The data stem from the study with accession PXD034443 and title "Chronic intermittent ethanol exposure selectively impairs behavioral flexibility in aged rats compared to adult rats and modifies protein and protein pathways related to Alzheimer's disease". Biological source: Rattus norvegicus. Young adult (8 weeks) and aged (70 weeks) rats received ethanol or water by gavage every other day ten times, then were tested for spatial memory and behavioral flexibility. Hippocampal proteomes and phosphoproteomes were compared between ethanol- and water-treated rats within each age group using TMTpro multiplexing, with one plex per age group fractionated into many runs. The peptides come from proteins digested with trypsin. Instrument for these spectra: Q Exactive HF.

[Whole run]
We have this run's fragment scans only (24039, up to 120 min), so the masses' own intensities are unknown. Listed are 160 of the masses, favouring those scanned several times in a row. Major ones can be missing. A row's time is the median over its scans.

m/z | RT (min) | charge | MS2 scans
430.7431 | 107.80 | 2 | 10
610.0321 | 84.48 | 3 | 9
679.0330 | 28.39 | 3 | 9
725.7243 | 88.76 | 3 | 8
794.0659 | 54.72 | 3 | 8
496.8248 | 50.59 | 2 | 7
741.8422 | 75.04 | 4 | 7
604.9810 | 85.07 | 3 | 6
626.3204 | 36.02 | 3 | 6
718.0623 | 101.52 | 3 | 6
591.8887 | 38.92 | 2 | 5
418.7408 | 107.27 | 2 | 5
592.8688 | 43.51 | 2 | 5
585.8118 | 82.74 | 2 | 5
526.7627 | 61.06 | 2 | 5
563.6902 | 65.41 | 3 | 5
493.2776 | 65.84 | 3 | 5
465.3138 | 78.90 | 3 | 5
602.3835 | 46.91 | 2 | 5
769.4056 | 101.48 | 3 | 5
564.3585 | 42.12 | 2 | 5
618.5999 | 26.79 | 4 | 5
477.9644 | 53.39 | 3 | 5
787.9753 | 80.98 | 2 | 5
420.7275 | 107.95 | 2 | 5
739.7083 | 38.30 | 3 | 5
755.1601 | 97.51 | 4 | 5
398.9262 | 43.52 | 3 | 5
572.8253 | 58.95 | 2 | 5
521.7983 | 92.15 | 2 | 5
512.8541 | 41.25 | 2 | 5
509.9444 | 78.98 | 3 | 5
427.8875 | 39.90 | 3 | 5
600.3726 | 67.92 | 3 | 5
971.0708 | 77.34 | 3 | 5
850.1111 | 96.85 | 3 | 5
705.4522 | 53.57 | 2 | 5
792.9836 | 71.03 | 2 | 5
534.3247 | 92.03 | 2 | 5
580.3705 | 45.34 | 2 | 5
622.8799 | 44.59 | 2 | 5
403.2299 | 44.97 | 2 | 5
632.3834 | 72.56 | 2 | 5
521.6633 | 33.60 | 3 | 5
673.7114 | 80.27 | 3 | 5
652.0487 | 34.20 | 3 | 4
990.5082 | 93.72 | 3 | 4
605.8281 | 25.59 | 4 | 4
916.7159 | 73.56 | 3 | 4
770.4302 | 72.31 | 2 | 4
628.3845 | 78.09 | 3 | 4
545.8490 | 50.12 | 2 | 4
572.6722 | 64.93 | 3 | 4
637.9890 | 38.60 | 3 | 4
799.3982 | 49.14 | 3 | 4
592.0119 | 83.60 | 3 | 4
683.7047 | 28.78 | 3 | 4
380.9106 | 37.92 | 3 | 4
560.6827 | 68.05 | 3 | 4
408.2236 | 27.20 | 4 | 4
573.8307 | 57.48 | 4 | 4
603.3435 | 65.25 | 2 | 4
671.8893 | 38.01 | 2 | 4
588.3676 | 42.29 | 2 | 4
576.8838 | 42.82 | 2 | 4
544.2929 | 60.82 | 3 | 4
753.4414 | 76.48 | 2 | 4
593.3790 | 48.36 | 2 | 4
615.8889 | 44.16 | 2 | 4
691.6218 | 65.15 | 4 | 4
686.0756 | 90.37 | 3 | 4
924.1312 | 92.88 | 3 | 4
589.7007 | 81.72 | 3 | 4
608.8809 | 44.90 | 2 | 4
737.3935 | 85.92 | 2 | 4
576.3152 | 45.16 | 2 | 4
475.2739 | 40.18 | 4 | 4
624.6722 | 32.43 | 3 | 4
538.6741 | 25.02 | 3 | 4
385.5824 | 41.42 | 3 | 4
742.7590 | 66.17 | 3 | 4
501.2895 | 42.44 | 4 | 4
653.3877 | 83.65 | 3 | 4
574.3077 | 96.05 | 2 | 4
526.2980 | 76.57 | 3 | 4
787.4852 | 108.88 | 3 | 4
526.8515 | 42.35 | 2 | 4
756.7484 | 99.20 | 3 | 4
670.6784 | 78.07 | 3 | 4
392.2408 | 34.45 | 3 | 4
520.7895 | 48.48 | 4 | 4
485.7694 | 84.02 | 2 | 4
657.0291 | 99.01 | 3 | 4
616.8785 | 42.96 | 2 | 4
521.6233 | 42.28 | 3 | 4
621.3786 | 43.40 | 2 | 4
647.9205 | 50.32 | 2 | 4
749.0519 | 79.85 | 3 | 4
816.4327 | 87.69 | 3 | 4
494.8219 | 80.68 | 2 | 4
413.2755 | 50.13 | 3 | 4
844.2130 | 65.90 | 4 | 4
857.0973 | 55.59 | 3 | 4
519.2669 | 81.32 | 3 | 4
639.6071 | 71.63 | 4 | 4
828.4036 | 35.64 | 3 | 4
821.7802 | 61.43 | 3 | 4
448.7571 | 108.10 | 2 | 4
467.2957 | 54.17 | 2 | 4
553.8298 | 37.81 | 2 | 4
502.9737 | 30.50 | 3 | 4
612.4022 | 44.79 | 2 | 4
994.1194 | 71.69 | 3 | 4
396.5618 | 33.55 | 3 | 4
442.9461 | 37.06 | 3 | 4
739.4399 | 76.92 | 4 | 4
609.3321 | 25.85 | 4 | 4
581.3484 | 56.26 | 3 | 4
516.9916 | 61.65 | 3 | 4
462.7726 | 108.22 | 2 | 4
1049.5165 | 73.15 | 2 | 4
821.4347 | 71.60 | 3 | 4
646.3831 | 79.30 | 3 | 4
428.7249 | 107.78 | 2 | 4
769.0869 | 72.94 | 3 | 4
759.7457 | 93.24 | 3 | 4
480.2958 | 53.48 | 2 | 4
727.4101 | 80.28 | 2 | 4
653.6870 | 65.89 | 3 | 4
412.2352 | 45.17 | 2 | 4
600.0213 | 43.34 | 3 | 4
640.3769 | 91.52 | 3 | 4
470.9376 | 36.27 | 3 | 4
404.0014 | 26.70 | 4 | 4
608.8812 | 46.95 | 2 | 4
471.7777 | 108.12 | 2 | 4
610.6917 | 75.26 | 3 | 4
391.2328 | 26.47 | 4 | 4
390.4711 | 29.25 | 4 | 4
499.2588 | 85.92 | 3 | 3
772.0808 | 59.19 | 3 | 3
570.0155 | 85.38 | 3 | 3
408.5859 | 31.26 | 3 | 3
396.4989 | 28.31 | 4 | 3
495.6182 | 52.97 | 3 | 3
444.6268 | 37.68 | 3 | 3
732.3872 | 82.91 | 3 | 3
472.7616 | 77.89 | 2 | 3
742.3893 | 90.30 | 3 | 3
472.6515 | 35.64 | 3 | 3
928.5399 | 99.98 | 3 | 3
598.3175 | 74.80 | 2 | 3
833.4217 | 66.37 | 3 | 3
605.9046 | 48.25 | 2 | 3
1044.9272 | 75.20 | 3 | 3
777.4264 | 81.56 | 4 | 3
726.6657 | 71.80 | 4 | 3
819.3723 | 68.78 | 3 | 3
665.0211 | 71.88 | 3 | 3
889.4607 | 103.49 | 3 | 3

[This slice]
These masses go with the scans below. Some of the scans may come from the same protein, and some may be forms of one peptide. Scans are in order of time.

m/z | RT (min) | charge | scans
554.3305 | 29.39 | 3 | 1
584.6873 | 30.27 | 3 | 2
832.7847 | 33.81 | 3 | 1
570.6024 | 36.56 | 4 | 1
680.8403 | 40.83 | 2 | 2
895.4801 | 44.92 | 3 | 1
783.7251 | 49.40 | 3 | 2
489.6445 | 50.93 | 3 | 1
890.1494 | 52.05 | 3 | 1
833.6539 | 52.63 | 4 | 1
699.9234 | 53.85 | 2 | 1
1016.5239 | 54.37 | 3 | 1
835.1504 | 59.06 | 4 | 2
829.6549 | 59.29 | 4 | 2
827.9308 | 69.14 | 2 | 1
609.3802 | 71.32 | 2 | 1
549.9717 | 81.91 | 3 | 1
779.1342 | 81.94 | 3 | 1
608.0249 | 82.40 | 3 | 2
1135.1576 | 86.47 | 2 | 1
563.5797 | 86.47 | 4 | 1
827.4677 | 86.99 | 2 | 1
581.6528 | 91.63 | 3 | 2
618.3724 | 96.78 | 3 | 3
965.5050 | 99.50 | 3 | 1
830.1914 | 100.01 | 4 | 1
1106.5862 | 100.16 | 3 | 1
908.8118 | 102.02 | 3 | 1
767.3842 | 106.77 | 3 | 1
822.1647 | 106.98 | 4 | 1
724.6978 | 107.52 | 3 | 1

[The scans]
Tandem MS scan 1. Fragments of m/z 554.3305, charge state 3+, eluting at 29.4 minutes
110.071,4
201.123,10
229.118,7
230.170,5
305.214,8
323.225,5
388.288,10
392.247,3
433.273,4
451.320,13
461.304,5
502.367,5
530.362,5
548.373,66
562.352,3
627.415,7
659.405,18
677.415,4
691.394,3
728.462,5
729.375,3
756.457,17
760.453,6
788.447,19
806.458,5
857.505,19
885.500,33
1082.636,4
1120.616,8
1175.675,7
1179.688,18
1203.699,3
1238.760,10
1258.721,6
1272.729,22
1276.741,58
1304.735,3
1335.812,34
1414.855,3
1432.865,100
Possible identities:
- VEPPK[TMTpro]EEPK[TMTpro] (prob. 99%)
Fragment ions: 1432.865 y7, 548.373 y2, 1335.812 y6, 885.500 PPK[TMTpro]EE internal, 788.447 y4-H2O, 659.405 y3-H2O, 756.457 EPPK[TMTpro] internal, 451.320 y1, 201.123 a2, 1238.760 y5, 305.214 whole tag, 229.118 b2, 627.415 PPK[TMTpro] internal, 530.362 y2-H2O, 806.458 y4, 677.415 y3, 1414.855 y7-H2O, 691.394 K[TMTpro]EE internal, 562.352 K[TMTpro]E internal

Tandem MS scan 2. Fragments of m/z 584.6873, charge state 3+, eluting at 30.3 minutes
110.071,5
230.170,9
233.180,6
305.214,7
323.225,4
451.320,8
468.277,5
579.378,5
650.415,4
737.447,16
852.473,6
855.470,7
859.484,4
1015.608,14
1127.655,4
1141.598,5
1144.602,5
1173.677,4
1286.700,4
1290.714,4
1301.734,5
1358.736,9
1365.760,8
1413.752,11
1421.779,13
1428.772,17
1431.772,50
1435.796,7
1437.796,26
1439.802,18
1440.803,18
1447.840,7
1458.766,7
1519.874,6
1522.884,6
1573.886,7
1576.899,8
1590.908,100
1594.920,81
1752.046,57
Possible identities:
- [TMTpro]-YK[TMTpro]DSAQK[TMTpro] (prob. 90%)
Fragment ions: 1752.046 prec, 737.447 y4, 1015.608 b3, 451.320 y1, 305.214 whole tag, 852.473 y5, 1301.734 b6, 579.378 y2, 468.277 b1, 1173.677 b5, 650.415 y3

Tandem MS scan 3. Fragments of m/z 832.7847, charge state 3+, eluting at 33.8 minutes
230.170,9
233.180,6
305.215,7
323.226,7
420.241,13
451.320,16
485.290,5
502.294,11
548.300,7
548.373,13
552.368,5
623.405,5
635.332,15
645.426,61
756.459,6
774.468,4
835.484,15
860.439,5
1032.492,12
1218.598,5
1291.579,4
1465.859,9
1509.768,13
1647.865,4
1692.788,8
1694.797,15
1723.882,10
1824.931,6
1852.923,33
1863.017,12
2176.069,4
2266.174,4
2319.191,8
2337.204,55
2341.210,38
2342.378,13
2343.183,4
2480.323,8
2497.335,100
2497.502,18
Possible identities:
- [TMTpro]-DQSPQGDEEK[TMTpro]EPPK[TMTpro] (prob. 99%)
Fragment ions: 645.426 y3, 451.320 y1, 635.332 b3, 420.241 b1, 548.373 y2, 1032.492 b7, 548.300 b2, 305.215 whole tag, 756.459 y4-H2O, 860.439 b5, 774.468 y4

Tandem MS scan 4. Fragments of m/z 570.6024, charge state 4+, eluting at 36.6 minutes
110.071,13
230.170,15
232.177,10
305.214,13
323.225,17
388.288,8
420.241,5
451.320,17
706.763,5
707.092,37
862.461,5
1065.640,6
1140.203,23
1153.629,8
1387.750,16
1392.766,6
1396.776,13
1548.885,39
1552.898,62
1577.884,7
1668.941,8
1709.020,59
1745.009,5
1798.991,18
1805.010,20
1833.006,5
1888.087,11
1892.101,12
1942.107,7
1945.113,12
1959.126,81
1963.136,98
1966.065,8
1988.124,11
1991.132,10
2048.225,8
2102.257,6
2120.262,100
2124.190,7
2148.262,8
Possible identities:
- [TMTpro]-AK[TMTpro]EEGSWK[TMTpro]K[TMTpro] (prob. 90%)
Fragment ions: 1140.203 prec²⁺, 451.320 y1, 305.214 whole tag, 1396.776 b7

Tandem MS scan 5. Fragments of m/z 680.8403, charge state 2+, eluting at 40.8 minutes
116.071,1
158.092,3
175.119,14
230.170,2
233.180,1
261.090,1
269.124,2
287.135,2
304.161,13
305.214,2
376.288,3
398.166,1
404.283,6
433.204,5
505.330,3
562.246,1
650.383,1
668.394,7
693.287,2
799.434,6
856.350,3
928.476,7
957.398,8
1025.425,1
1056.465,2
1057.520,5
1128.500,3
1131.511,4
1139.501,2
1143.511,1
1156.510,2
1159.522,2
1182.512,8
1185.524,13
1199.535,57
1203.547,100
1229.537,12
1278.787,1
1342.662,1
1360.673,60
Possible identities:
- [TMTpro]-VTYMEEER (prob. 99%)
Fragment ions: 1360.673 prec, 175.119 y1, 304.161 y2, 957.398 y7, 668.394 b3, 928.476 b5, 799.434 b4, 404.283 b1, 433.204 y3, 1057.520 b6, 505.330 b2, 376.288 a1, 856.350 y6, 158.092 y1-NH3, 305.214 whole tag, 693.287 y5, 287.135 y2-NH3, 650.383 b3-H2O, 562.246 y4

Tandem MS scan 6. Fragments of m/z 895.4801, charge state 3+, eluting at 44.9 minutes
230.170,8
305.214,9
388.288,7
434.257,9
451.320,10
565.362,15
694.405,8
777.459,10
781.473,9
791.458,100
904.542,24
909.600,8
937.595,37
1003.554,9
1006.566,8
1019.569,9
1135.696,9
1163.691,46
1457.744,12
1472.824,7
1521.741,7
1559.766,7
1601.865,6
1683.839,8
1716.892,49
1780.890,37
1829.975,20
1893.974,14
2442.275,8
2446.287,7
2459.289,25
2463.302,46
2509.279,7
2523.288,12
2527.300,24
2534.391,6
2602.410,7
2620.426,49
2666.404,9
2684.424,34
Possible identities:
- [TMTpro]-EAK[TMTpro]PEPM[Oxidation]EEDLPENK[TMTpro] (prob. 99%)
Fragment ions: 791.458 y4, 1716.892 b10-CH4SO, 1163.691 b5, 1780.890 b10, 937.595 b3, 2684.424 prec, 904.542 y5, 1829.975 b11-CH4SO, 565.362 y2, 1893.974 b11, 1457.744 y10-CH4SO, 451.320 y1, 434.257 b1, 305.214 whole tag, 1019.569 y6, 1135.696 a5, 1683.839 y12-CH4SO, 909.600 a3, 694.405 y3, 1472.824 b8-CH4SO, 1521.741 y10, 1601.865 b9-CH4SO

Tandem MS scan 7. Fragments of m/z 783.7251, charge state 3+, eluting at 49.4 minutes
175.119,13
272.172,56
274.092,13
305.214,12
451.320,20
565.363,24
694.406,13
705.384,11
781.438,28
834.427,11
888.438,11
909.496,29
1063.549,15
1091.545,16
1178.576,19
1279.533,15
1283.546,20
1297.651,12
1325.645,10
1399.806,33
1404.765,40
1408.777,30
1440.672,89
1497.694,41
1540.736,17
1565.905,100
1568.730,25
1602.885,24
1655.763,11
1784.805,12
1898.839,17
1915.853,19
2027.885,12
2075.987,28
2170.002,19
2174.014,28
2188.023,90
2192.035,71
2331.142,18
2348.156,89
Possible identities:
- [TMTpro]-ERDEAWSFDGASENK[TMTpro] (prob. 99%)
Fragment ions: 1440.672 b9, 1497.694 b10, 909.496 y6, 781.438 y4, 1568.730 b11, 565.363 y2, 451.320 y1, 1178.576 b7, 1540.736 a11, 1898.839 b14, 1091.545 b6, 1063.549 a6, 694.406 y3, 305.214 whole tag, 1784.805 b13, 1297.651 a8, 1655.763 b12, 834.427 b4, 888.438 b5-NH3, 705.384 b3, 1325.645 b8

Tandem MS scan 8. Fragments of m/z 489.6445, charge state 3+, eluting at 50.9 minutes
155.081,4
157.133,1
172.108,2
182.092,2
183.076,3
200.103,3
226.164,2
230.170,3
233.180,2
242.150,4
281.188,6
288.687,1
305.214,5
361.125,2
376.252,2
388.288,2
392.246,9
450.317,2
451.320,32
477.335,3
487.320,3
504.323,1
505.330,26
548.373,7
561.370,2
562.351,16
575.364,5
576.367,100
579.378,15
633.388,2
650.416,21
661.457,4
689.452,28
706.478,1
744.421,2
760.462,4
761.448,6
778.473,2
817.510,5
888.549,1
Possible identities:
- [TMTpro]-SLALQAQK[TMTpro] (prob. 99%)
Fragment ions: 576.367 b3, 451.320 y1, 689.452 b4, 505.330 b2, 650.416 y3, 562.351 y2-NH3, 579.378 y2, 392.246 b1, 548.373 a3, 761.448 y4-NH3, 305.214 whole tag, 817.510 b5, 242.150 LQ internal, 661.457 a4, 760.462 y4-H2O, 487.320 b2-H2O, 477.335 a2, 200.103 QA internal, 561.370 y2-H2O, 778.473 y4, 633.388 y3-NH3, 172.108 QA-CO internal, 226.164 y1²⁺, 888.549 b6

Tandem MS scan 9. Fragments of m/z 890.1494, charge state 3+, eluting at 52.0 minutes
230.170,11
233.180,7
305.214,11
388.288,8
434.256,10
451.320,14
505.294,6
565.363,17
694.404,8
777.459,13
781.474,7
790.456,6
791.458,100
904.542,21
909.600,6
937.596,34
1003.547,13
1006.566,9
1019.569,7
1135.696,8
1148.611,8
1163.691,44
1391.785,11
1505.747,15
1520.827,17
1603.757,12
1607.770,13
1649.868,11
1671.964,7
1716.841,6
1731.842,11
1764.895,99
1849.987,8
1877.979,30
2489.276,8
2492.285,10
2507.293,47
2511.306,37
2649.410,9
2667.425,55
Compared with scan 6, the neutral mass is about 15.99 Da lighter. Shared peaks include that scan's b3, b5, y1, y2, y3, y4, y5 and y6. Shifted by that mass: that scan's b10 to 1764.895, b11 to 1877.979, y10 to 1505.747.
Possible identities:
- [TMTpro]-EAK[TMTpro]PEPMEEDLPENK[TMTpro] (prob. 99%)
Fragment ions: 791.458 y4, 1764.895 b10, 1163.691 b5, 937.596 b3, 1877.979 b11, 904.542 y5, 1520.827 b8, 565.363 y2, 1505.747 y10, 451.320 y1, 1731.842 y12, 1649.868 b9, 1391.785 b7, 305.214 whole tag, 434.256 b1, 694.404 y3, 1135.696 a5, 1849.987 a11, 1148.611 y7, 1019.569 y6, 505.294 b2, 909.600 a3

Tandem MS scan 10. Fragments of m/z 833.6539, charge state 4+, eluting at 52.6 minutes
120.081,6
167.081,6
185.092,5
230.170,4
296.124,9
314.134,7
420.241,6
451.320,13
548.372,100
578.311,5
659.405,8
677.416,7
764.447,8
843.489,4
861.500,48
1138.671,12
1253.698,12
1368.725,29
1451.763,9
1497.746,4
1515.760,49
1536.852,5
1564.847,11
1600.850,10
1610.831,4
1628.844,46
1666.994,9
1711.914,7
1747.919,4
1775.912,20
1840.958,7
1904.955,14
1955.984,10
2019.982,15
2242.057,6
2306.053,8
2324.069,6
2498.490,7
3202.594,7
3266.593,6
Possible identities:
- [TMTpro]-DSAQK[TMTpro]DDM[Oxidation]IFEDC[Carbamidomethyl]GSM[Oxidation]PSEPK[TMTpro] (prob. 99%)
Fragment ions: 548.372 y2, 1515.760 b8, 861.500 y5, 1628.844 b9, 1368.725 b7, 1775.912 b10, 2019.982 b12, 1904.955 b11, 451.320 y1, 1138.671 b5, 1253.698 b6, 1564.847 b9-CH4SO, 1600.850 a9, 1955.984 b12-CH4SO, 1451.763 b8-CH4SO, 296.124 PSE-H2O internal, 764.447 y4, 659.405 y3-H2O, 2306.053 b15-H2O, 677.416 y3, 1840.958 b11-CH4SO, 314.134 PSE internal, 1711.914 b10-CH4SO, 167.081 PS-H2O internal, 420.241 b1, 120.081 F immonium, 2324.069 b15, 578.311 b3, 185.092 PS internal, 843.489 y5-H2O, 1610.831 b9-H2O, 1497.746 b8-H2O, 1747.919 a10

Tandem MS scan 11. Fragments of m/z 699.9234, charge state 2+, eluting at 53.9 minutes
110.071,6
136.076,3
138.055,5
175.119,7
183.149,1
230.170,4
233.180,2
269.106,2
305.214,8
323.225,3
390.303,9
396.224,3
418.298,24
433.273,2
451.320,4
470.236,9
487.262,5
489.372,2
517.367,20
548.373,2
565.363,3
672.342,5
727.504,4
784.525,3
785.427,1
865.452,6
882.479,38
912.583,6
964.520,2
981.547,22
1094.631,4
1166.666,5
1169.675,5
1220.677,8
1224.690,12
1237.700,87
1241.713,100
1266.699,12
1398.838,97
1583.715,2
Possible identities:
- [TMTpro]-IVPIGQPSQR (prob. 99%)
Fragment ions: 1398.838 prec, 882.479 y8, 418.298 b1, 981.547 y9, 517.367 b2, 470.236 y4-NH3, 390.303 a1, 305.214 whole tag, 175.119 y1, 912.583 b6, 865.452 y8-NH3, 487.262 y4, 672.342 y6, 727.504 b4, 784.525 b5, 396.224 PIGQ internal, 489.372 a2, 964.520 y9-NH3, 785.427 y7

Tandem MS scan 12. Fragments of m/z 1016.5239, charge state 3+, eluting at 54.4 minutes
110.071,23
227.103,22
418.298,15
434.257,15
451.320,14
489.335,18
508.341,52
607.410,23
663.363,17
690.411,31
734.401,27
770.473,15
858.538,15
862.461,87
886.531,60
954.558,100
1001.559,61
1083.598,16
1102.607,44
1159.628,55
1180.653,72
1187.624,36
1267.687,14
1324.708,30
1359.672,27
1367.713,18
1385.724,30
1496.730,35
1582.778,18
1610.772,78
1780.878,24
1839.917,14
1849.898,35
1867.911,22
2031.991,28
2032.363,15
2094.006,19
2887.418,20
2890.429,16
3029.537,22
Possible identities:
- [TMTpro]-ETQAQPLDGDHNLGSPEPSYVGK[TMTpro] (prob. 99%)
Fragment ions: 954.558 y6, 862.461 b5, 1610.772 b12, 1180.653 y8, 1159.628 a8, 508.341 y2, 1187.624 b8, 1496.730 b11, 1849.898 b15-H2O, 1324.708 y10, 1359.672 b10, 734.401 b4, 1780.878 b14, 607.410 y3, 110.071 H immonium, 227.103 PE internal, 1867.911 b15, 2094.006 b17, 1582.778 a12, 663.363 b3, 1083.598 y7, 770.473 y4, 434.257 b1, 1839.917 a15, 1267.687 y9, 451.320 y1

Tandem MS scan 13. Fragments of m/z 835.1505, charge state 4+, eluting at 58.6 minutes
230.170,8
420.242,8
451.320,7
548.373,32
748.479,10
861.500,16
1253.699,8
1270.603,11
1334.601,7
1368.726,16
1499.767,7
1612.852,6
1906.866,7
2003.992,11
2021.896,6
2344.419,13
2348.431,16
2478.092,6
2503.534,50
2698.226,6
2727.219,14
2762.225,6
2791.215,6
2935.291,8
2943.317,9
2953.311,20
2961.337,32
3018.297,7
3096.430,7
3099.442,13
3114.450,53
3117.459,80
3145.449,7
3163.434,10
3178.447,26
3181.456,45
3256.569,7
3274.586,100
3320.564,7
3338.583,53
Possible identities: unassigned

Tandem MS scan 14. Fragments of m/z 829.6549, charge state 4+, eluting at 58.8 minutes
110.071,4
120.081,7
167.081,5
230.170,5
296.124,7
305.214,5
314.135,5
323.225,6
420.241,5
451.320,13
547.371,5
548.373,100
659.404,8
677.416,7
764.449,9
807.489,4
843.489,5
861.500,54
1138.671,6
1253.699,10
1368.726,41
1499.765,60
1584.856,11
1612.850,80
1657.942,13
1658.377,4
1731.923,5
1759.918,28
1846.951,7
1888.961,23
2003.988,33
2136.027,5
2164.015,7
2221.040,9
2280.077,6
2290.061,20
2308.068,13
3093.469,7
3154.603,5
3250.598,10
Compared with scan 10, this peptide measures about 16.00 Da lighter. Shared peaks include scan 10's b5, b6, b7, y1, y2, y3, y4 and y5. Shifted by that mass: scan 10's b8 to 1499.765, b9 to 1612.850, b10 to 1759.918, b11 to 1888.961, b12 to 2003.988.
Possible identities:
- [TMTpro]-DSAQK[TMTpro]DDMIFEDC[Carbamidomethyl]GSM[Oxidation]PSEPK[TMTpro] (prob. 99%)
Fragment ions: 548.373 y2, 1612.850 b9, 1499.765 b8, 861.500 y5, 1368.726 b7, 2003.988 b12, 1759.918 b10, 1888.961 b11, 2290.061 b15-H2O, 451.320 y1, 2308.068 b15, 1584.856 a9, 1253.699 b6, 2221.040 b14, 764.449 y4, 659.404 y3-H2O, 296.124 PSE-H2O internal, 677.416 y3, 2164.015 b13, 120.081 F immonium, 1138.671 b5, 2280.077 a15, 314.135 PSE internal, 2136.027 a13, 420.241 b1, 1731.923 a10, 305.214 whole tag, 843.489 y5-H2O

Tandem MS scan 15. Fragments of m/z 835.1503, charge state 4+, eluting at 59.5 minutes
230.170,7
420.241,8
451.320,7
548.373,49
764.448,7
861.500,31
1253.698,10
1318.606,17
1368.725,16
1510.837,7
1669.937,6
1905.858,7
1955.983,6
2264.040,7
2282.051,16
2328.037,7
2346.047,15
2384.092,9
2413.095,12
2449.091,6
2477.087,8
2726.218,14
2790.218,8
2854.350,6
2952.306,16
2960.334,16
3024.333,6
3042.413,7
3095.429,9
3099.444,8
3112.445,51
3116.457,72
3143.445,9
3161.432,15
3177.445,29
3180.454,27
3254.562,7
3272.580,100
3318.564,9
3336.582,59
Possible identities:
- [TMTpro]-DSAQK[TMTpro]DDM[Oxidation]IFEDC[Carbamidomethyl]GSMPSEPK[TMTpro] and a sodium ion in place of a proton (+21.982 Da), position not fixed by the fragments (prob. 30%)
- [TMTpro]-DSAQK[TMTpro]DDMIFEDC[Carbamidomethyl]GSM[Oxidation]PSEPK[TMTpro] plus a sodium ion in place of a proton (+21.982 Da), site not determined (prob. 5%)
Fragment ions (best match): 548.373 y2, 861.500 y5, 1368.725 b7, 2282.051 b15-CH4SO, 2346.047 b15, 2726.218 b19-CH4SO, 2413.095 b16-CH4SO, 1253.698 b6, 420.241 b1, 2790.218 b19, 2477.087 b16, 764.448 y4, 1905.858 y14-CH4SO, 2328.037 b15-H2O, 451.320 y1, 2854.350 y20-CH4SO, 2449.091 a16

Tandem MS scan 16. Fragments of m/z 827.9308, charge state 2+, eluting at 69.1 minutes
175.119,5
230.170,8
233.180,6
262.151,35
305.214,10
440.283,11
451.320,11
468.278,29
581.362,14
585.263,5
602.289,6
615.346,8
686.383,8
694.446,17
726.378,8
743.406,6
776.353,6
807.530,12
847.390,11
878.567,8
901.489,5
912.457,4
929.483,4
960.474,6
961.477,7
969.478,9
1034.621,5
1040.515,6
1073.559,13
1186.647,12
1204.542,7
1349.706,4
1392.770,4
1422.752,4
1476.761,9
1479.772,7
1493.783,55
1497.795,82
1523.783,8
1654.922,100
Possible identities:
- [TMTpro]-YFAGWC[Carbamidomethyl]DK[TMTpro] (prob. 99%)
Fragment ions: 468.278 b1, 440.283 a1, 451.320 y1, 305.214 whole tag, 969.478 y5, 615.346 b2, 726.378 y3, 686.383 b3, 1204.542 b7, 743.406 b4, 1040.515 y6, 901.489 a5, 929.483 b5, 912.457 y4
Probable second peptide in the scan: [TMTpro]-YLLLASSPQDSR, charge 2, m/z 827.46; its peaks: 175.119 y1, 262.151 y2, 581.362 b2, 602.289 y5, 694.446 b3, 776.353 y7, 807.530 b4, 847.390 y8, 878.567 b5, 960.474 y9, 1073.559 y10, 1186.647 y11, 1392.770 b10

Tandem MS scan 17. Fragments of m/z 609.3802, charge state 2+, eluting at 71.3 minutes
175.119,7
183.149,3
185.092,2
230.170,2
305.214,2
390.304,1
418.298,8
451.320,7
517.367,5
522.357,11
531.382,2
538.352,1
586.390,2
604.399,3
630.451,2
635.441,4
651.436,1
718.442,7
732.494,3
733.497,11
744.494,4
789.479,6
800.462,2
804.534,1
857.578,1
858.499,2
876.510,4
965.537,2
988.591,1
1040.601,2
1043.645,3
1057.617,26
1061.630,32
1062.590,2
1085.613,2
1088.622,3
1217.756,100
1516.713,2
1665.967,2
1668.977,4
Possible identities:
- [TMTpro]-LLVNLADR (prob. 90%)
Fragment ions: 1217.756 prec, 418.298 b1, 175.119 y1, 744.494 b4, 1043.645 b7, 800.462 y7, 531.382 b2, 630.451 b3, 305.214 whole tag, 390.304 a1, 857.578 b5

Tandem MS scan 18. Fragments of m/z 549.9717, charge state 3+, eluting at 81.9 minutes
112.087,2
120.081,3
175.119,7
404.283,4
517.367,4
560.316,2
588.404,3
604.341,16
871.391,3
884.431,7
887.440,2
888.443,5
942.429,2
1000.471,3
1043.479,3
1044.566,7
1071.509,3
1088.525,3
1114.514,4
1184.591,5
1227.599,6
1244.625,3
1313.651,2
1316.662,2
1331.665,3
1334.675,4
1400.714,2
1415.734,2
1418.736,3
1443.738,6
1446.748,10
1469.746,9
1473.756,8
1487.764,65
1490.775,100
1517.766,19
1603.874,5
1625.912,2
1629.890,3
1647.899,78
Possible identities:
- [TMTpro]-VLATAFDTTLGGR and a sodium ion in place of a proton (+21.982 Da), position not fixed by the fragments (prob. 40%)
Fragment ions: 1647.899 prec, 604.341 y6, 1044.566 b7, 175.119 y1, 1227.599 y12-NH3, 404.283 b1, 1114.514 y11-NH3, 517.367 b2, 1244.625 y12, 1043.479 y10-NH3, 120.081 F immonium, 588.404 b3, 871.391 y8-NH3, 112.087 R-NH3 immonium, 942.429 y9-NH3

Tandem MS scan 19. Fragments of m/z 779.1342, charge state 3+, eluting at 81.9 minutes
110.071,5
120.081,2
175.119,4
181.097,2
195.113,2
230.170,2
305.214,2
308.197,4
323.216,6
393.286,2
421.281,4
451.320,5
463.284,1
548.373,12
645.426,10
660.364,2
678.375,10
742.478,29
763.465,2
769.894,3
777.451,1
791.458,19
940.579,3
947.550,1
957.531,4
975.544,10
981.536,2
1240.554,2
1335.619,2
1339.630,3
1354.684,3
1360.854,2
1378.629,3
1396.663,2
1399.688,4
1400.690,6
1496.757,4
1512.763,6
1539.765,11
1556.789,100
Possible identities:
- [TMTpro]-SASQLPSPPLLPTPPPK[TMTpro] (prob. 99%)
Fragment ions: 742.478 y4, 791.458 b5, 548.373 y2, 678.375 b4, 645.426 y3, 975.544 b7, 323.216 y3²⁺, 451.320 y1, 957.531 b7-H2O, 308.197 PPL internal, 421.281 PPLL internal, 940.579 y6, 763.465 a5, 1360.854 y10, 305.214 whole tag, 660.364 b4-H2O, 463.284 b2, 947.550 a7

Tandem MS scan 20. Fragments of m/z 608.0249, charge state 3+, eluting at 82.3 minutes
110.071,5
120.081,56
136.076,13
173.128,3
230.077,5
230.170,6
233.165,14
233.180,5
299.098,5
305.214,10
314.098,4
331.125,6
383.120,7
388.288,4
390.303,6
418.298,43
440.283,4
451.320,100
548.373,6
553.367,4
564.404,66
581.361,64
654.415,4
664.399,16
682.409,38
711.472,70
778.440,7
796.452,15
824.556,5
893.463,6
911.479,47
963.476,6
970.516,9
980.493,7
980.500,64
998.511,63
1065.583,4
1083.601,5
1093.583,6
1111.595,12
Possible identities:
- [TMTpro]-LYTNDSIFLK[TMTpro] (prob. 99%)
Fragment ions: 451.320 y1, 711.472 y3, 564.404 y2, 980.500 b6-H2O, 581.361 b2, 998.511 b6, 120.081 F immonium, 911.479 b5, 418.298 b1, 682.409 b3, 664.399 b3-H2O, 796.452 b4, 136.076 Y immonium, 1111.595 b7, 305.214 whole tag, 970.516 a6, 778.440 b4-H2O, 331.125 TND internal, 1093.583 b7-H2O, 390.303 a1, 893.463 b5-H2O, 1083.601 a7, 230.077 ND internal, 824.556 y4, 553.367 a2, 654.415 a3

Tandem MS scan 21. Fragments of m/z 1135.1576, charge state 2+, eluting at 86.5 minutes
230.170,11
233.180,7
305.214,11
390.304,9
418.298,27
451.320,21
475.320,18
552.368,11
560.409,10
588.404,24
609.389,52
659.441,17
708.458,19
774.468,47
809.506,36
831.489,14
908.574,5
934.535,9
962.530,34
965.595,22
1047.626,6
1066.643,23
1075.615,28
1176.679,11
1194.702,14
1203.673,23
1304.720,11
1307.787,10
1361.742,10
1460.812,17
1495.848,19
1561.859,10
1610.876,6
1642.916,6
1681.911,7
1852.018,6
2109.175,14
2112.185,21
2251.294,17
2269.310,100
Possible identities:
- [TMTpro]-LGIADGMLQTGVTVGTK[TMTpro] (prob. 99%)
Fragment ions: 2269.310 prec, 609.389 y3, 774.468 b5, 809.506 y5, 962.530 b7, 1075.615 b8, 418.298 b1, 588.404 b3, 1203.673 b9, 1066.643 y8, 965.595 y7, 451.320 y1, 1495.848 y12, 708.458 y4, 475.320 b2, 1460.812 b12, 659.441 b4, 831.489 b6, 1194.702 y9, 305.214 whole tag, 1304.720 b10, 552.368 y2, 1307.787 y10, 1361.742 b11, 560.409 a3, 1561.859 b13, 390.304 a1, 934.535 a7, 1681.911 y14, 1642.916 b14-H2O, 1047.626 a8, 1852.018 y16, 1610.876 y13, 908.574 y6

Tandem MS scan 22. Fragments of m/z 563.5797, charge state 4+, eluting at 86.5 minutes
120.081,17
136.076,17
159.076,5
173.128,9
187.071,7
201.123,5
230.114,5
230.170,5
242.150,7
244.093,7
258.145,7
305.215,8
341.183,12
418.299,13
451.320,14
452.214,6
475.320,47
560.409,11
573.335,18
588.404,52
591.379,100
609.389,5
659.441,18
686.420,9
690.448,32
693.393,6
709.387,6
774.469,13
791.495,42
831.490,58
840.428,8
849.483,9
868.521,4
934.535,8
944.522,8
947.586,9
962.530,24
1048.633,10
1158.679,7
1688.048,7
Relative to scan 21, this peptide measures about 18.01 Da lighter. Recurring here: scan 21's b1, b2, b3, b4, b5, b6, b7 and y1. Moved by the same mass: scan 21's y3 to 591.379, y4 to 690.448, y5 to 791.495, y7 to 947.586, y8 to 1048.633.
Possible identities:
- [TMTpro]-LGIADGMLQTGVTVGT[Dehydrated]K[TMTpro] (prob. 85%)
Fragment ions: 591.379 y3, 831.490 b6, 588.404 b3, 475.320 b2, 791.495 y5, 690.448 y4, 962.530 b7, 659.441 b4, 451.320 y1, 418.299 b1, 774.469 b5, 341.183 TVGT[Dehydrated] internal, 560.409 a3, 1048.633 y8, 173.128 VT-CO internal, 947.586 y7, 305.215 whole tag, 944.522 b7-H2O, 934.535 a7, 187.071 AD internal, 242.150 LQ internal, 258.145 TGV internal, 1158.679 y9-H2O, 244.093 ADG internal, 201.123 VT internal, 230.114 QT internal, 159.076 TG internal

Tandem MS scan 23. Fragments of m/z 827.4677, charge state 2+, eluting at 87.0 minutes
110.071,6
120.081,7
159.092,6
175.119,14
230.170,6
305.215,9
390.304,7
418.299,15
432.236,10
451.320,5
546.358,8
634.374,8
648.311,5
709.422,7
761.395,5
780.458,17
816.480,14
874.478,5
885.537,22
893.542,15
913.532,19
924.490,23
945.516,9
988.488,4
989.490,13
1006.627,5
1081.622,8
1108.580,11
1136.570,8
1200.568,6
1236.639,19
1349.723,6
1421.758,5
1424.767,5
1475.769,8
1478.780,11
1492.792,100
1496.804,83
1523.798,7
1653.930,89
Possible identities:
- [TMTpro]-LQYAIISEAWR (prob. 99%)
Fragment ions: 1653.930 prec, 1236.639 y10, 780.458 b4, 418.299 b1, 893.542 b5, 175.119 y1, 1108.580 y9, 432.236 y3, 305.215 whole tag, 945.516 y8, 546.358 b2, 709.422 b3, 390.304 a1, 159.092 W immonium, 874.478 y7, 1006.627 b6, 761.395 y6, 648.311 y5

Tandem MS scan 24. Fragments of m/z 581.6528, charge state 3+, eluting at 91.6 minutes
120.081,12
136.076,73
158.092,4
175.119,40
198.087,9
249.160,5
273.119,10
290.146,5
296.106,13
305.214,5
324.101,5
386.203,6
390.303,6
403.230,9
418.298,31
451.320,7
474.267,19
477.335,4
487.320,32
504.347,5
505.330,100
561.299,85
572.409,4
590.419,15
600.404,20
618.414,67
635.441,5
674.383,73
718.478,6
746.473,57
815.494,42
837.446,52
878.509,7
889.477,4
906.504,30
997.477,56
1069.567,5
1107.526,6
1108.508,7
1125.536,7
Possible identities:
- [TMTpro]-LSIQC[Carbamidomethyl]YLSALDR (prob. 99%)
Fragment ions: 505.330 b2, 561.299 y5, 136.076 Y immonium, 674.383 y6, 618.414 b3, 746.473 b4, 997.477 y8, 837.446 y7, 175.119 y1, 487.320 b2-H2O, 418.298 b1, 906.504 b5, 600.404 b3-H2O, 474.267 y4, 590.419 a3, 296.106 C[Carbamidomethyl]Y-CO internal, 273.119 y2-NH3, 403.230 y3, 1108.508 y9-NH3, 878.509 a5, 1125.536 y9, 1107.526 y9-H2O, 390.303 a1, 718.478 a4, 386.203 y3-NH3, 290.146 y2, 324.101 C[Carbamidomethyl]Y internal, 1069.567 b6, 305.214 whole tag, 889.477 b5-NH3, 158.092 y1-NH3, 477.335 a2

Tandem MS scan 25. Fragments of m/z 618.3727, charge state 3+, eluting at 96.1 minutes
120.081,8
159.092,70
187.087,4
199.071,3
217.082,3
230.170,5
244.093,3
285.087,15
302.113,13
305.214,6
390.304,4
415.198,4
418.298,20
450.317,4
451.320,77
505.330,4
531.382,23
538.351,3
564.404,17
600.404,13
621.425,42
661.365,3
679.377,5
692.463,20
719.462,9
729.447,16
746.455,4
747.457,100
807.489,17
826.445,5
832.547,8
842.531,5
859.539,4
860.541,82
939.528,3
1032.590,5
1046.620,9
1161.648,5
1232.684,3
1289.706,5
Possible identities:
- [TMTpro]-LISELWDAGIK[TMTpro] (prob. 99%)
Fragment ions: 747.457 b4, 860.541 b5, 451.320 y1, 159.092 W immonium, 621.425 y3, 531.382 b2, 692.463 y4, 418.298 b1, 807.489 y5, 564.404 y2, 729.447 b4-H2O, 600.404 b3-H2O, 302.113 WD internal, 1046.620 b6, 719.462 a4, 832.547 a5, 305.214 whole tag, 1161.648 b7, 1289.706 b9, 842.531 b5-H2O, 415.198 LWD internal, 390.304 a1, 244.093 DAG internal, 199.071 SE-H2O internal, 1232.684 b8, 217.082 SE internal

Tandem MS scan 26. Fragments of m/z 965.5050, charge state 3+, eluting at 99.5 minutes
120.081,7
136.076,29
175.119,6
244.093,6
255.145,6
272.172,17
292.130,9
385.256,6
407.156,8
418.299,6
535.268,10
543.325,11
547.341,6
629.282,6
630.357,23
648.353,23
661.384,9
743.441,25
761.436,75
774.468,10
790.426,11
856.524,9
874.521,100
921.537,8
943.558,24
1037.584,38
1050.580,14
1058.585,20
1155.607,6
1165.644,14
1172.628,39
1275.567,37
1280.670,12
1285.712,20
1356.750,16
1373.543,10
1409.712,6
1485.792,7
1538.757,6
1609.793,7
Possible identities:
- [TMTpro]-DDLLLYQDEEALNDSIISGTLPR (prob. 99%)
Fragment ions: 874.521 b5, 761.436 b4, 1172.628 y11, 1037.584 b6, 136.076 Y immonium, 743.441 y7, 943.558 y9, 630.357 y6, 648.353 b3, 1285.712 y12, 1058.585 y10, 272.172 y2, 1356.750 y13, 1165.644 b7, 1280.670 b8, 543.325 y5, 535.268 b2, 856.524 y8, 292.130 YQ internal, 407.156 YQD internal, 1485.792 y14, 1609.793 b11, 1538.757 b10, 244.093 QD internal, 385.256 y3, 1155.607 y11-NH3, 175.119 y1, 255.145 y2-NH3, 1409.712 b9

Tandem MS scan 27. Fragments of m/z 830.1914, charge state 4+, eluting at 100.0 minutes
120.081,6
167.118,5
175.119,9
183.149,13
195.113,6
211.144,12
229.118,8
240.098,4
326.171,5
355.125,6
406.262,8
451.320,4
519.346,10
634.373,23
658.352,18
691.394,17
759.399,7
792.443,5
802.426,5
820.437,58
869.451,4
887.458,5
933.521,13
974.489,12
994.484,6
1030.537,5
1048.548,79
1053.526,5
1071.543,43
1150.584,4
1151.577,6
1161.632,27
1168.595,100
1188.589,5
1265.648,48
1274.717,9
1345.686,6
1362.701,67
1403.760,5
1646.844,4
Possible identities:
- [TMTpro]-TLDGELDLLEQDPLVPPPPSQTPLSADR (prob. 99%)
Fragment ions: 1168.595 y11, 1048.548 b7, 1362.701 y13, 820.437 b5, 1265.648 y12, 1071.543 y10, 1161.632 b8, 634.373 b3, 658.352 y6, 691.394 b4, 933.521 b6, 183.149 PL-CO internal, 211.144 PL internal, 974.489 y9, 519.346 b2, 175.119 y1, 1274.717 b9, 406.262 b1, 229.118 LD internal, 759.399 y7, 195.113 PP internal, 1151.577 y11-NH3, 1345.686 y13-NH3, 326.171 DPL internal, 887.458 y8, 802.426 b5-H2O, 1030.537 b7-H2O, 167.118 PP-CO internal, 1403.760 b10, 792.443 a5, 1053.526 y10-H2O, 1646.844 b12, 869.451 y8-H2O, 1150.584 y11-H2O

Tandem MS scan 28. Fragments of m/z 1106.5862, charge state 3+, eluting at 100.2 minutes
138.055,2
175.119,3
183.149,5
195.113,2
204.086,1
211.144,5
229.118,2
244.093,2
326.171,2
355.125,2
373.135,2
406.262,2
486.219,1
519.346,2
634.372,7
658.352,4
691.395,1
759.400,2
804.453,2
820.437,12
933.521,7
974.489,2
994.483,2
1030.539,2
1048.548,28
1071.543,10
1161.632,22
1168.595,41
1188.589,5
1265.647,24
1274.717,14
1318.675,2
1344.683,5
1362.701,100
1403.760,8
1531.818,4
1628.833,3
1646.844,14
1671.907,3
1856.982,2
Same neutral mass as scan 27, in a different charge state and at about the same time. Recurring here: that scan's y1, y6, y7, y9, y10, y11, y12 and y13.
Possible identities:
- [TMTpro]-TLDGELDLLEQDPLVPPPPSQTPLSADR (prob. 99%)
Fragment ions: 1362.701 y13, 1168.595 y11, 1048.548 b7, 1265.647 y12, 1161.632 b8, 1274.717 b9, 1646.844 b12, 820.437 b5, 1071.543 y10, 1403.760 b10, 933.521 b6, 634.372 b3, 211.144 PL internal, 1344.683 y13-H2O, 183.149 PL-CO internal, 658.352 y6, 1531.818 b11, 1628.833 b12-H2O, 175.119 y1, 1671.907 y16, 355.125 EQD-H2O internal, 195.113 PP internal, 519.346 b2, 974.489 y9, 1030.539 b7-H2O, 759.400 y7, 406.262 b1, 229.118 LD internal, 326.171 DPL internal, 1856.982 b14, 244.093 QD internal, 373.135 EQD internal, 486.219 LEQD internal, 691.395 b4

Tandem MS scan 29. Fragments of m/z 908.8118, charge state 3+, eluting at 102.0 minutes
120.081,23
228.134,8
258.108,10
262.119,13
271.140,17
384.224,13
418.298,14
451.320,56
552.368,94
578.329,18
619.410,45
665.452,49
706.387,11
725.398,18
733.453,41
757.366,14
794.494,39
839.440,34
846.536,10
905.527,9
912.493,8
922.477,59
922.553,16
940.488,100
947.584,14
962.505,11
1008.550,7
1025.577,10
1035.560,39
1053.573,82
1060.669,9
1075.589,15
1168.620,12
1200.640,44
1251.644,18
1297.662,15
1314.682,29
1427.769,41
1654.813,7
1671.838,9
Possible identities:
- [TMTpro]-LC[Carbamidomethyl]FNTLFNLEDMQEITK[TMTpro] (prob. 99%)
Fragment ions: 940.488 b5, 552.368 y2, 1053.573 b6, 922.477 b5-H2O, 451.320 y1, 665.452 y3, 1200.640 b7, 1427.769 b9, 794.494 y4, 1035.560 b6-H2O, 839.440 b4, 1314.682 b8, 120.081 F immonium, 578.329 b2, 725.398 b3, 922.553 y5, 1297.662 y8, 418.298 b1, 262.119 FN internal, 1168.620 y7, 1025.577 a6, 258.108 QE internal, 1671.838 b11, 905.527 y5-NH3, 912.493 a5, 228.134 NL internal, 1654.813 b11-NH3

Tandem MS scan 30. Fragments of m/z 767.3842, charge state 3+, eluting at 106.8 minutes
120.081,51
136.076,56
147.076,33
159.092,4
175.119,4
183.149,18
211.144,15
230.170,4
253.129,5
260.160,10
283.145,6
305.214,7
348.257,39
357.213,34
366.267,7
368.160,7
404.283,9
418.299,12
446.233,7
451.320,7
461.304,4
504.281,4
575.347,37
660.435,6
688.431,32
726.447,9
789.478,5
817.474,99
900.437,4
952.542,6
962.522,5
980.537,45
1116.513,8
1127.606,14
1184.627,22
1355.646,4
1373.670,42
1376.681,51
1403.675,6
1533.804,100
Possible identities:
- [TMTpro]-VGNIEYFGMGGFYGFPLQ (prob. 99%)
Fragment ions: 817.474 b5, 136.076 Y immonium, 120.081 F immonium, 980.537 b6, 575.347 b3, 357.213 y3, 147.076 y1, 688.431 b4, 1184.627 b8, 183.149 PL-CO internal, 211.144 PL internal, 1127.606 b7, 260.160 y2, 404.283 b1, 1116.513 y10, 368.160 YFG internal, 305.214 whole tag, 952.542 a6, 660.435 a4, 789.478 a5, 962.522 b6-H2O, 461.304 b2, 504.281 y4

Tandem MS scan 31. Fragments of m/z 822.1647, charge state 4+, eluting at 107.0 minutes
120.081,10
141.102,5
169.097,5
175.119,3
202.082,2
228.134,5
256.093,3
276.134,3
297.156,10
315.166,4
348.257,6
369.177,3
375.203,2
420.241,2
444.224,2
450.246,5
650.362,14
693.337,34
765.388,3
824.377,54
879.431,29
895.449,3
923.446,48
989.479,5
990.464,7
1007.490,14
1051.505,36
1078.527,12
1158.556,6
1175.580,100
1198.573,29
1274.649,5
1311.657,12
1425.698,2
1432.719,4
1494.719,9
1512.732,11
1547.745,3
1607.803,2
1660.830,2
Possible identities:
- [TMTpro]-DASDMVQFINSILDGTVPAQGGDSIFQR (prob. 99%)
Fragment ions: 1175.580 y11, 824.377 b5, 923.446 b6, 1051.505 b7, 693.337 b4, 879.431 y8, 1198.573 b8, 650.362 y5, 1007.490 y9, 1311.657 b9, 1078.527 y10, 1512.732 b11, 120.081 F immonium, 297.156 PAQ internal, 1494.719 b11-H2O, 990.464 y9-NH3, 1158.556 y11-NH3, 141.102 PA-CO internal, 989.479 y9-H2O, 1274.649 y12, 169.097 PA internal, 450.246 y3, 228.134 VQ internal, 315.166 INS internal, 1432.719 y14, 175.119 y1, 1547.745 y15, 765.388 y6, 895.449 a6, 276.134 QF internal, 202.082 NS internal, 1660.830 y16, 1425.698 b10, 375.203 VQF internal, 420.241 b1, 1607.803 b12-H2O

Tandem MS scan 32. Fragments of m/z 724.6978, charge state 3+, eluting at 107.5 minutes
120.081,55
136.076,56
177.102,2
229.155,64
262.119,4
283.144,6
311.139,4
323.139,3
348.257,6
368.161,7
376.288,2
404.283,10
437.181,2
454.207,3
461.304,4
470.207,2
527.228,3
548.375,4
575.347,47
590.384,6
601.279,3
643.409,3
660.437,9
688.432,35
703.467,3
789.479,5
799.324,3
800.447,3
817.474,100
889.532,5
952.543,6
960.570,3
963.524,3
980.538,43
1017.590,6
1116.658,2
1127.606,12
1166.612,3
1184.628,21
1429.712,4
Relative to scan 30, the neutral mass is about 128.06 Da lighter. The peaks in common include scan 30's b1, b2, b3, b4, b5, b6, b7 and b8. Shifted by that mass: that scan's y3 to 229.155 (y2 here).
Possible identities:
- [TMTpro]-VGNIEYFGMGGFYGFPL (prob. 99%)
Fragment ions: 817.474 b5, 229.155 y2, 136.076 Y immonium, 120.081 F immonium, 575.347 b3, 980.538 b6, 688.432 b4, 1184.628 b8, 1127.606 b7, 404.283 b1, 660.437 a4, 368.161 YFG internal, 952.543 a6, 283.144 YF-CO internal, 789.479 a5, 461.304 b2, 1429.712 b11, 262.119 GGF internal, 311.139 YF internal, 1166.612 b8-H2O, 800.447 b5-NH3, 376.288 a1

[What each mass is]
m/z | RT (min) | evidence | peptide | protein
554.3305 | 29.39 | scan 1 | VEPPK[TMTpro]EEPK[TMTpro] | Hspa4
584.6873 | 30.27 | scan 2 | [TMTpro]-YK[TMTpro]DSAQK[TMTpro] | Atp1b1
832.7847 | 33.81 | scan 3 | [TMTpro]-DQSPQGDEEK[TMTpro]EPPK[TMTpro] | Kank4
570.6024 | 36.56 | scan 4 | [TMTpro]-AK[TMTpro]EEGSWK[TMTpro]K[TMTpro] | Atp1b1
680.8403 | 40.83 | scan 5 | [TMTpro]-VTYMEEER | Hspa4
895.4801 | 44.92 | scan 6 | [TMTpro]-EAK[TMTpro]PEPM[Oxidation]EEDLPENK[TMTpro] | Stip1
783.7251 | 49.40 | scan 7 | [TMTpro]-ERDEAWSFDGASENK[TMTpro] | Phactr3
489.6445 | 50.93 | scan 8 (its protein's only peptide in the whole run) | [TMTpro]-SLALQAQK[TMTpro] | Tnfaip8l3 (rests on one peptide)
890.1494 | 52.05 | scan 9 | [TMTpro]-EAK[TMTpro]PEPMEEDLPENK[TMTpro] | Stip1
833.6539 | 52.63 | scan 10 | [TMTpro]-DSAQK[TMTpro]DDM[Oxidation]IFEDC[Carbamidomethyl]GSM[Oxidation]PSEPK[TMTpro] | Atp1b1
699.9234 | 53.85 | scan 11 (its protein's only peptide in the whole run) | [TMTpro]-IVPIGQPSQR | Tns1 (rests on one peptide)
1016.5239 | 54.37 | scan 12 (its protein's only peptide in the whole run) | [TMTpro]-ETQAQPLDGDHNLGSPEPSYVGK[TMTpro] | Pex16 (rests on one peptide)
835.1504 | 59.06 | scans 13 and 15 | [TMTpro]-DSAQK[TMTpro]DDM[Oxidation]IFEDC[Carbamidomethyl]GSMPSEPK[TMTpro] with a sodium ion in place of a proton (+21.982 Da); the site is not settled (only a guess) | Atp1b1, if the peptide is right
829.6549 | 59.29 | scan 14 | [TMTpro]-DSAQK[TMTpro]DDMIFEDC[Carbamidomethyl]GSM[Oxidation]PSEPK[TMTpro] | Atp1b1
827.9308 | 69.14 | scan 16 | [TMTpro]-YFAGWC[Carbamidomethyl]DK[TMTpro] | Aldh1l1
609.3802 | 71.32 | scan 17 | [TMTpro]-LLVNLADR | Kank4
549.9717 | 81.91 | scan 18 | [TMTpro]-VLATAFDTTLGGR plus a sodium ion in place of a proton (+21.982 Da), site not determined (only a guess) | Hspa4, if the peptide is right
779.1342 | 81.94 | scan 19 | [TMTpro]-SASQLPSPPLLPTPPPK[TMTpro] | Phactr3
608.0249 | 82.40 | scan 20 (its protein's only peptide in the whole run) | [TMTpro]-LYTNDSIFLK[TMTpro] | Lysmd1 (rests on one peptide)
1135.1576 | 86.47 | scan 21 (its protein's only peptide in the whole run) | [TMTpro]-LGIADGMLQTGVTVGTK[TMTpro] | Rtn4ip1 (rests on one peptide)
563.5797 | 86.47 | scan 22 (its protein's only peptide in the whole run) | [TMTpro]-LGIADGMLQTGVTVGT[Dehydrated]K[TMTpro] | Rtn4ip1 (rests on one peptide)
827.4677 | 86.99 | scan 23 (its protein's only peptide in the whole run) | [TMTpro]-LQYAIISEAWR | Cryl1 (rests on one peptide)
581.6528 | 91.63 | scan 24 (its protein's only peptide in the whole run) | [TMTpro]-LSIQC[Carbamidomethyl]YLSALDR | Hmgcs1 (rests on one peptide)
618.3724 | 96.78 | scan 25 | [TMTpro]-LISELWDAGIK[TMTpro] | Hars1
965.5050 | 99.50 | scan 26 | [TMTpro]-DDLLLYQDEEALNDSIISGTLPR | Phactr3
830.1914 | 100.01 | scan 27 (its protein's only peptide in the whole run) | [TMTpro]-TLDGELDLLEQDPLVPPPPSQTPLSADR | Strip2 (rests on one peptide)
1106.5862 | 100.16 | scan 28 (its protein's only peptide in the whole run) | [TMTpro]-TLDGELDLLEQDPLVPPPPSQTPLSADR | Strip2 (rests on one peptide)
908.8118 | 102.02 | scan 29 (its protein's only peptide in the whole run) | [TMTpro]-LC[Carbamidomethyl]FNTLFNLEDMQEITK[TMTpro] | Ndrg4 (rests on one peptide)
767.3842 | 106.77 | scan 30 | [TMTpro]-VGNIEYFGMGGFYGFPLQ | Atp1b1
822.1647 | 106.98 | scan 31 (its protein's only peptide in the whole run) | [TMTpro]-DASDMVQFINSILDGTVPAQGGDSIFQR | Tmx3 (rests on one peptide)
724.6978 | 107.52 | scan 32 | [TMTpro]-VGNIEYFGMGGFYGFPL | Atp1b1

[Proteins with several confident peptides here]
- Scans 1 and 5: 2 peptides of Heat shock 70 kDa protein 4 (Hspa4, O88600). These scans cover residues 103-110 and 790-798 of its 840 residues. Scan 18 may belong here too.
- Scans 2, 4, 10, 14, 30 and 32: 5 peptides of Sodium/potassium-transporting ATPase subunit beta-1 (Atp1b1, P07340). These scans cover residues 6-14, 112-134 and 225-242 of its 304 residues. Scan 15 may belong here too.
- Scans 3 and 17: 2 peptides of KN motif and ankyrin repeat domains 4 (Kank4, D4A6X3). These scans cover residues 18-31 and 834-841 of its 1020 residues.
- Scans 7, 19 and 26: 3 peptides of Phosphatase and actin regulator 3 (Phactr3, Q6RFY2). These scans cover residues 182-198, 296-310 and 332-354 of its 517 residues.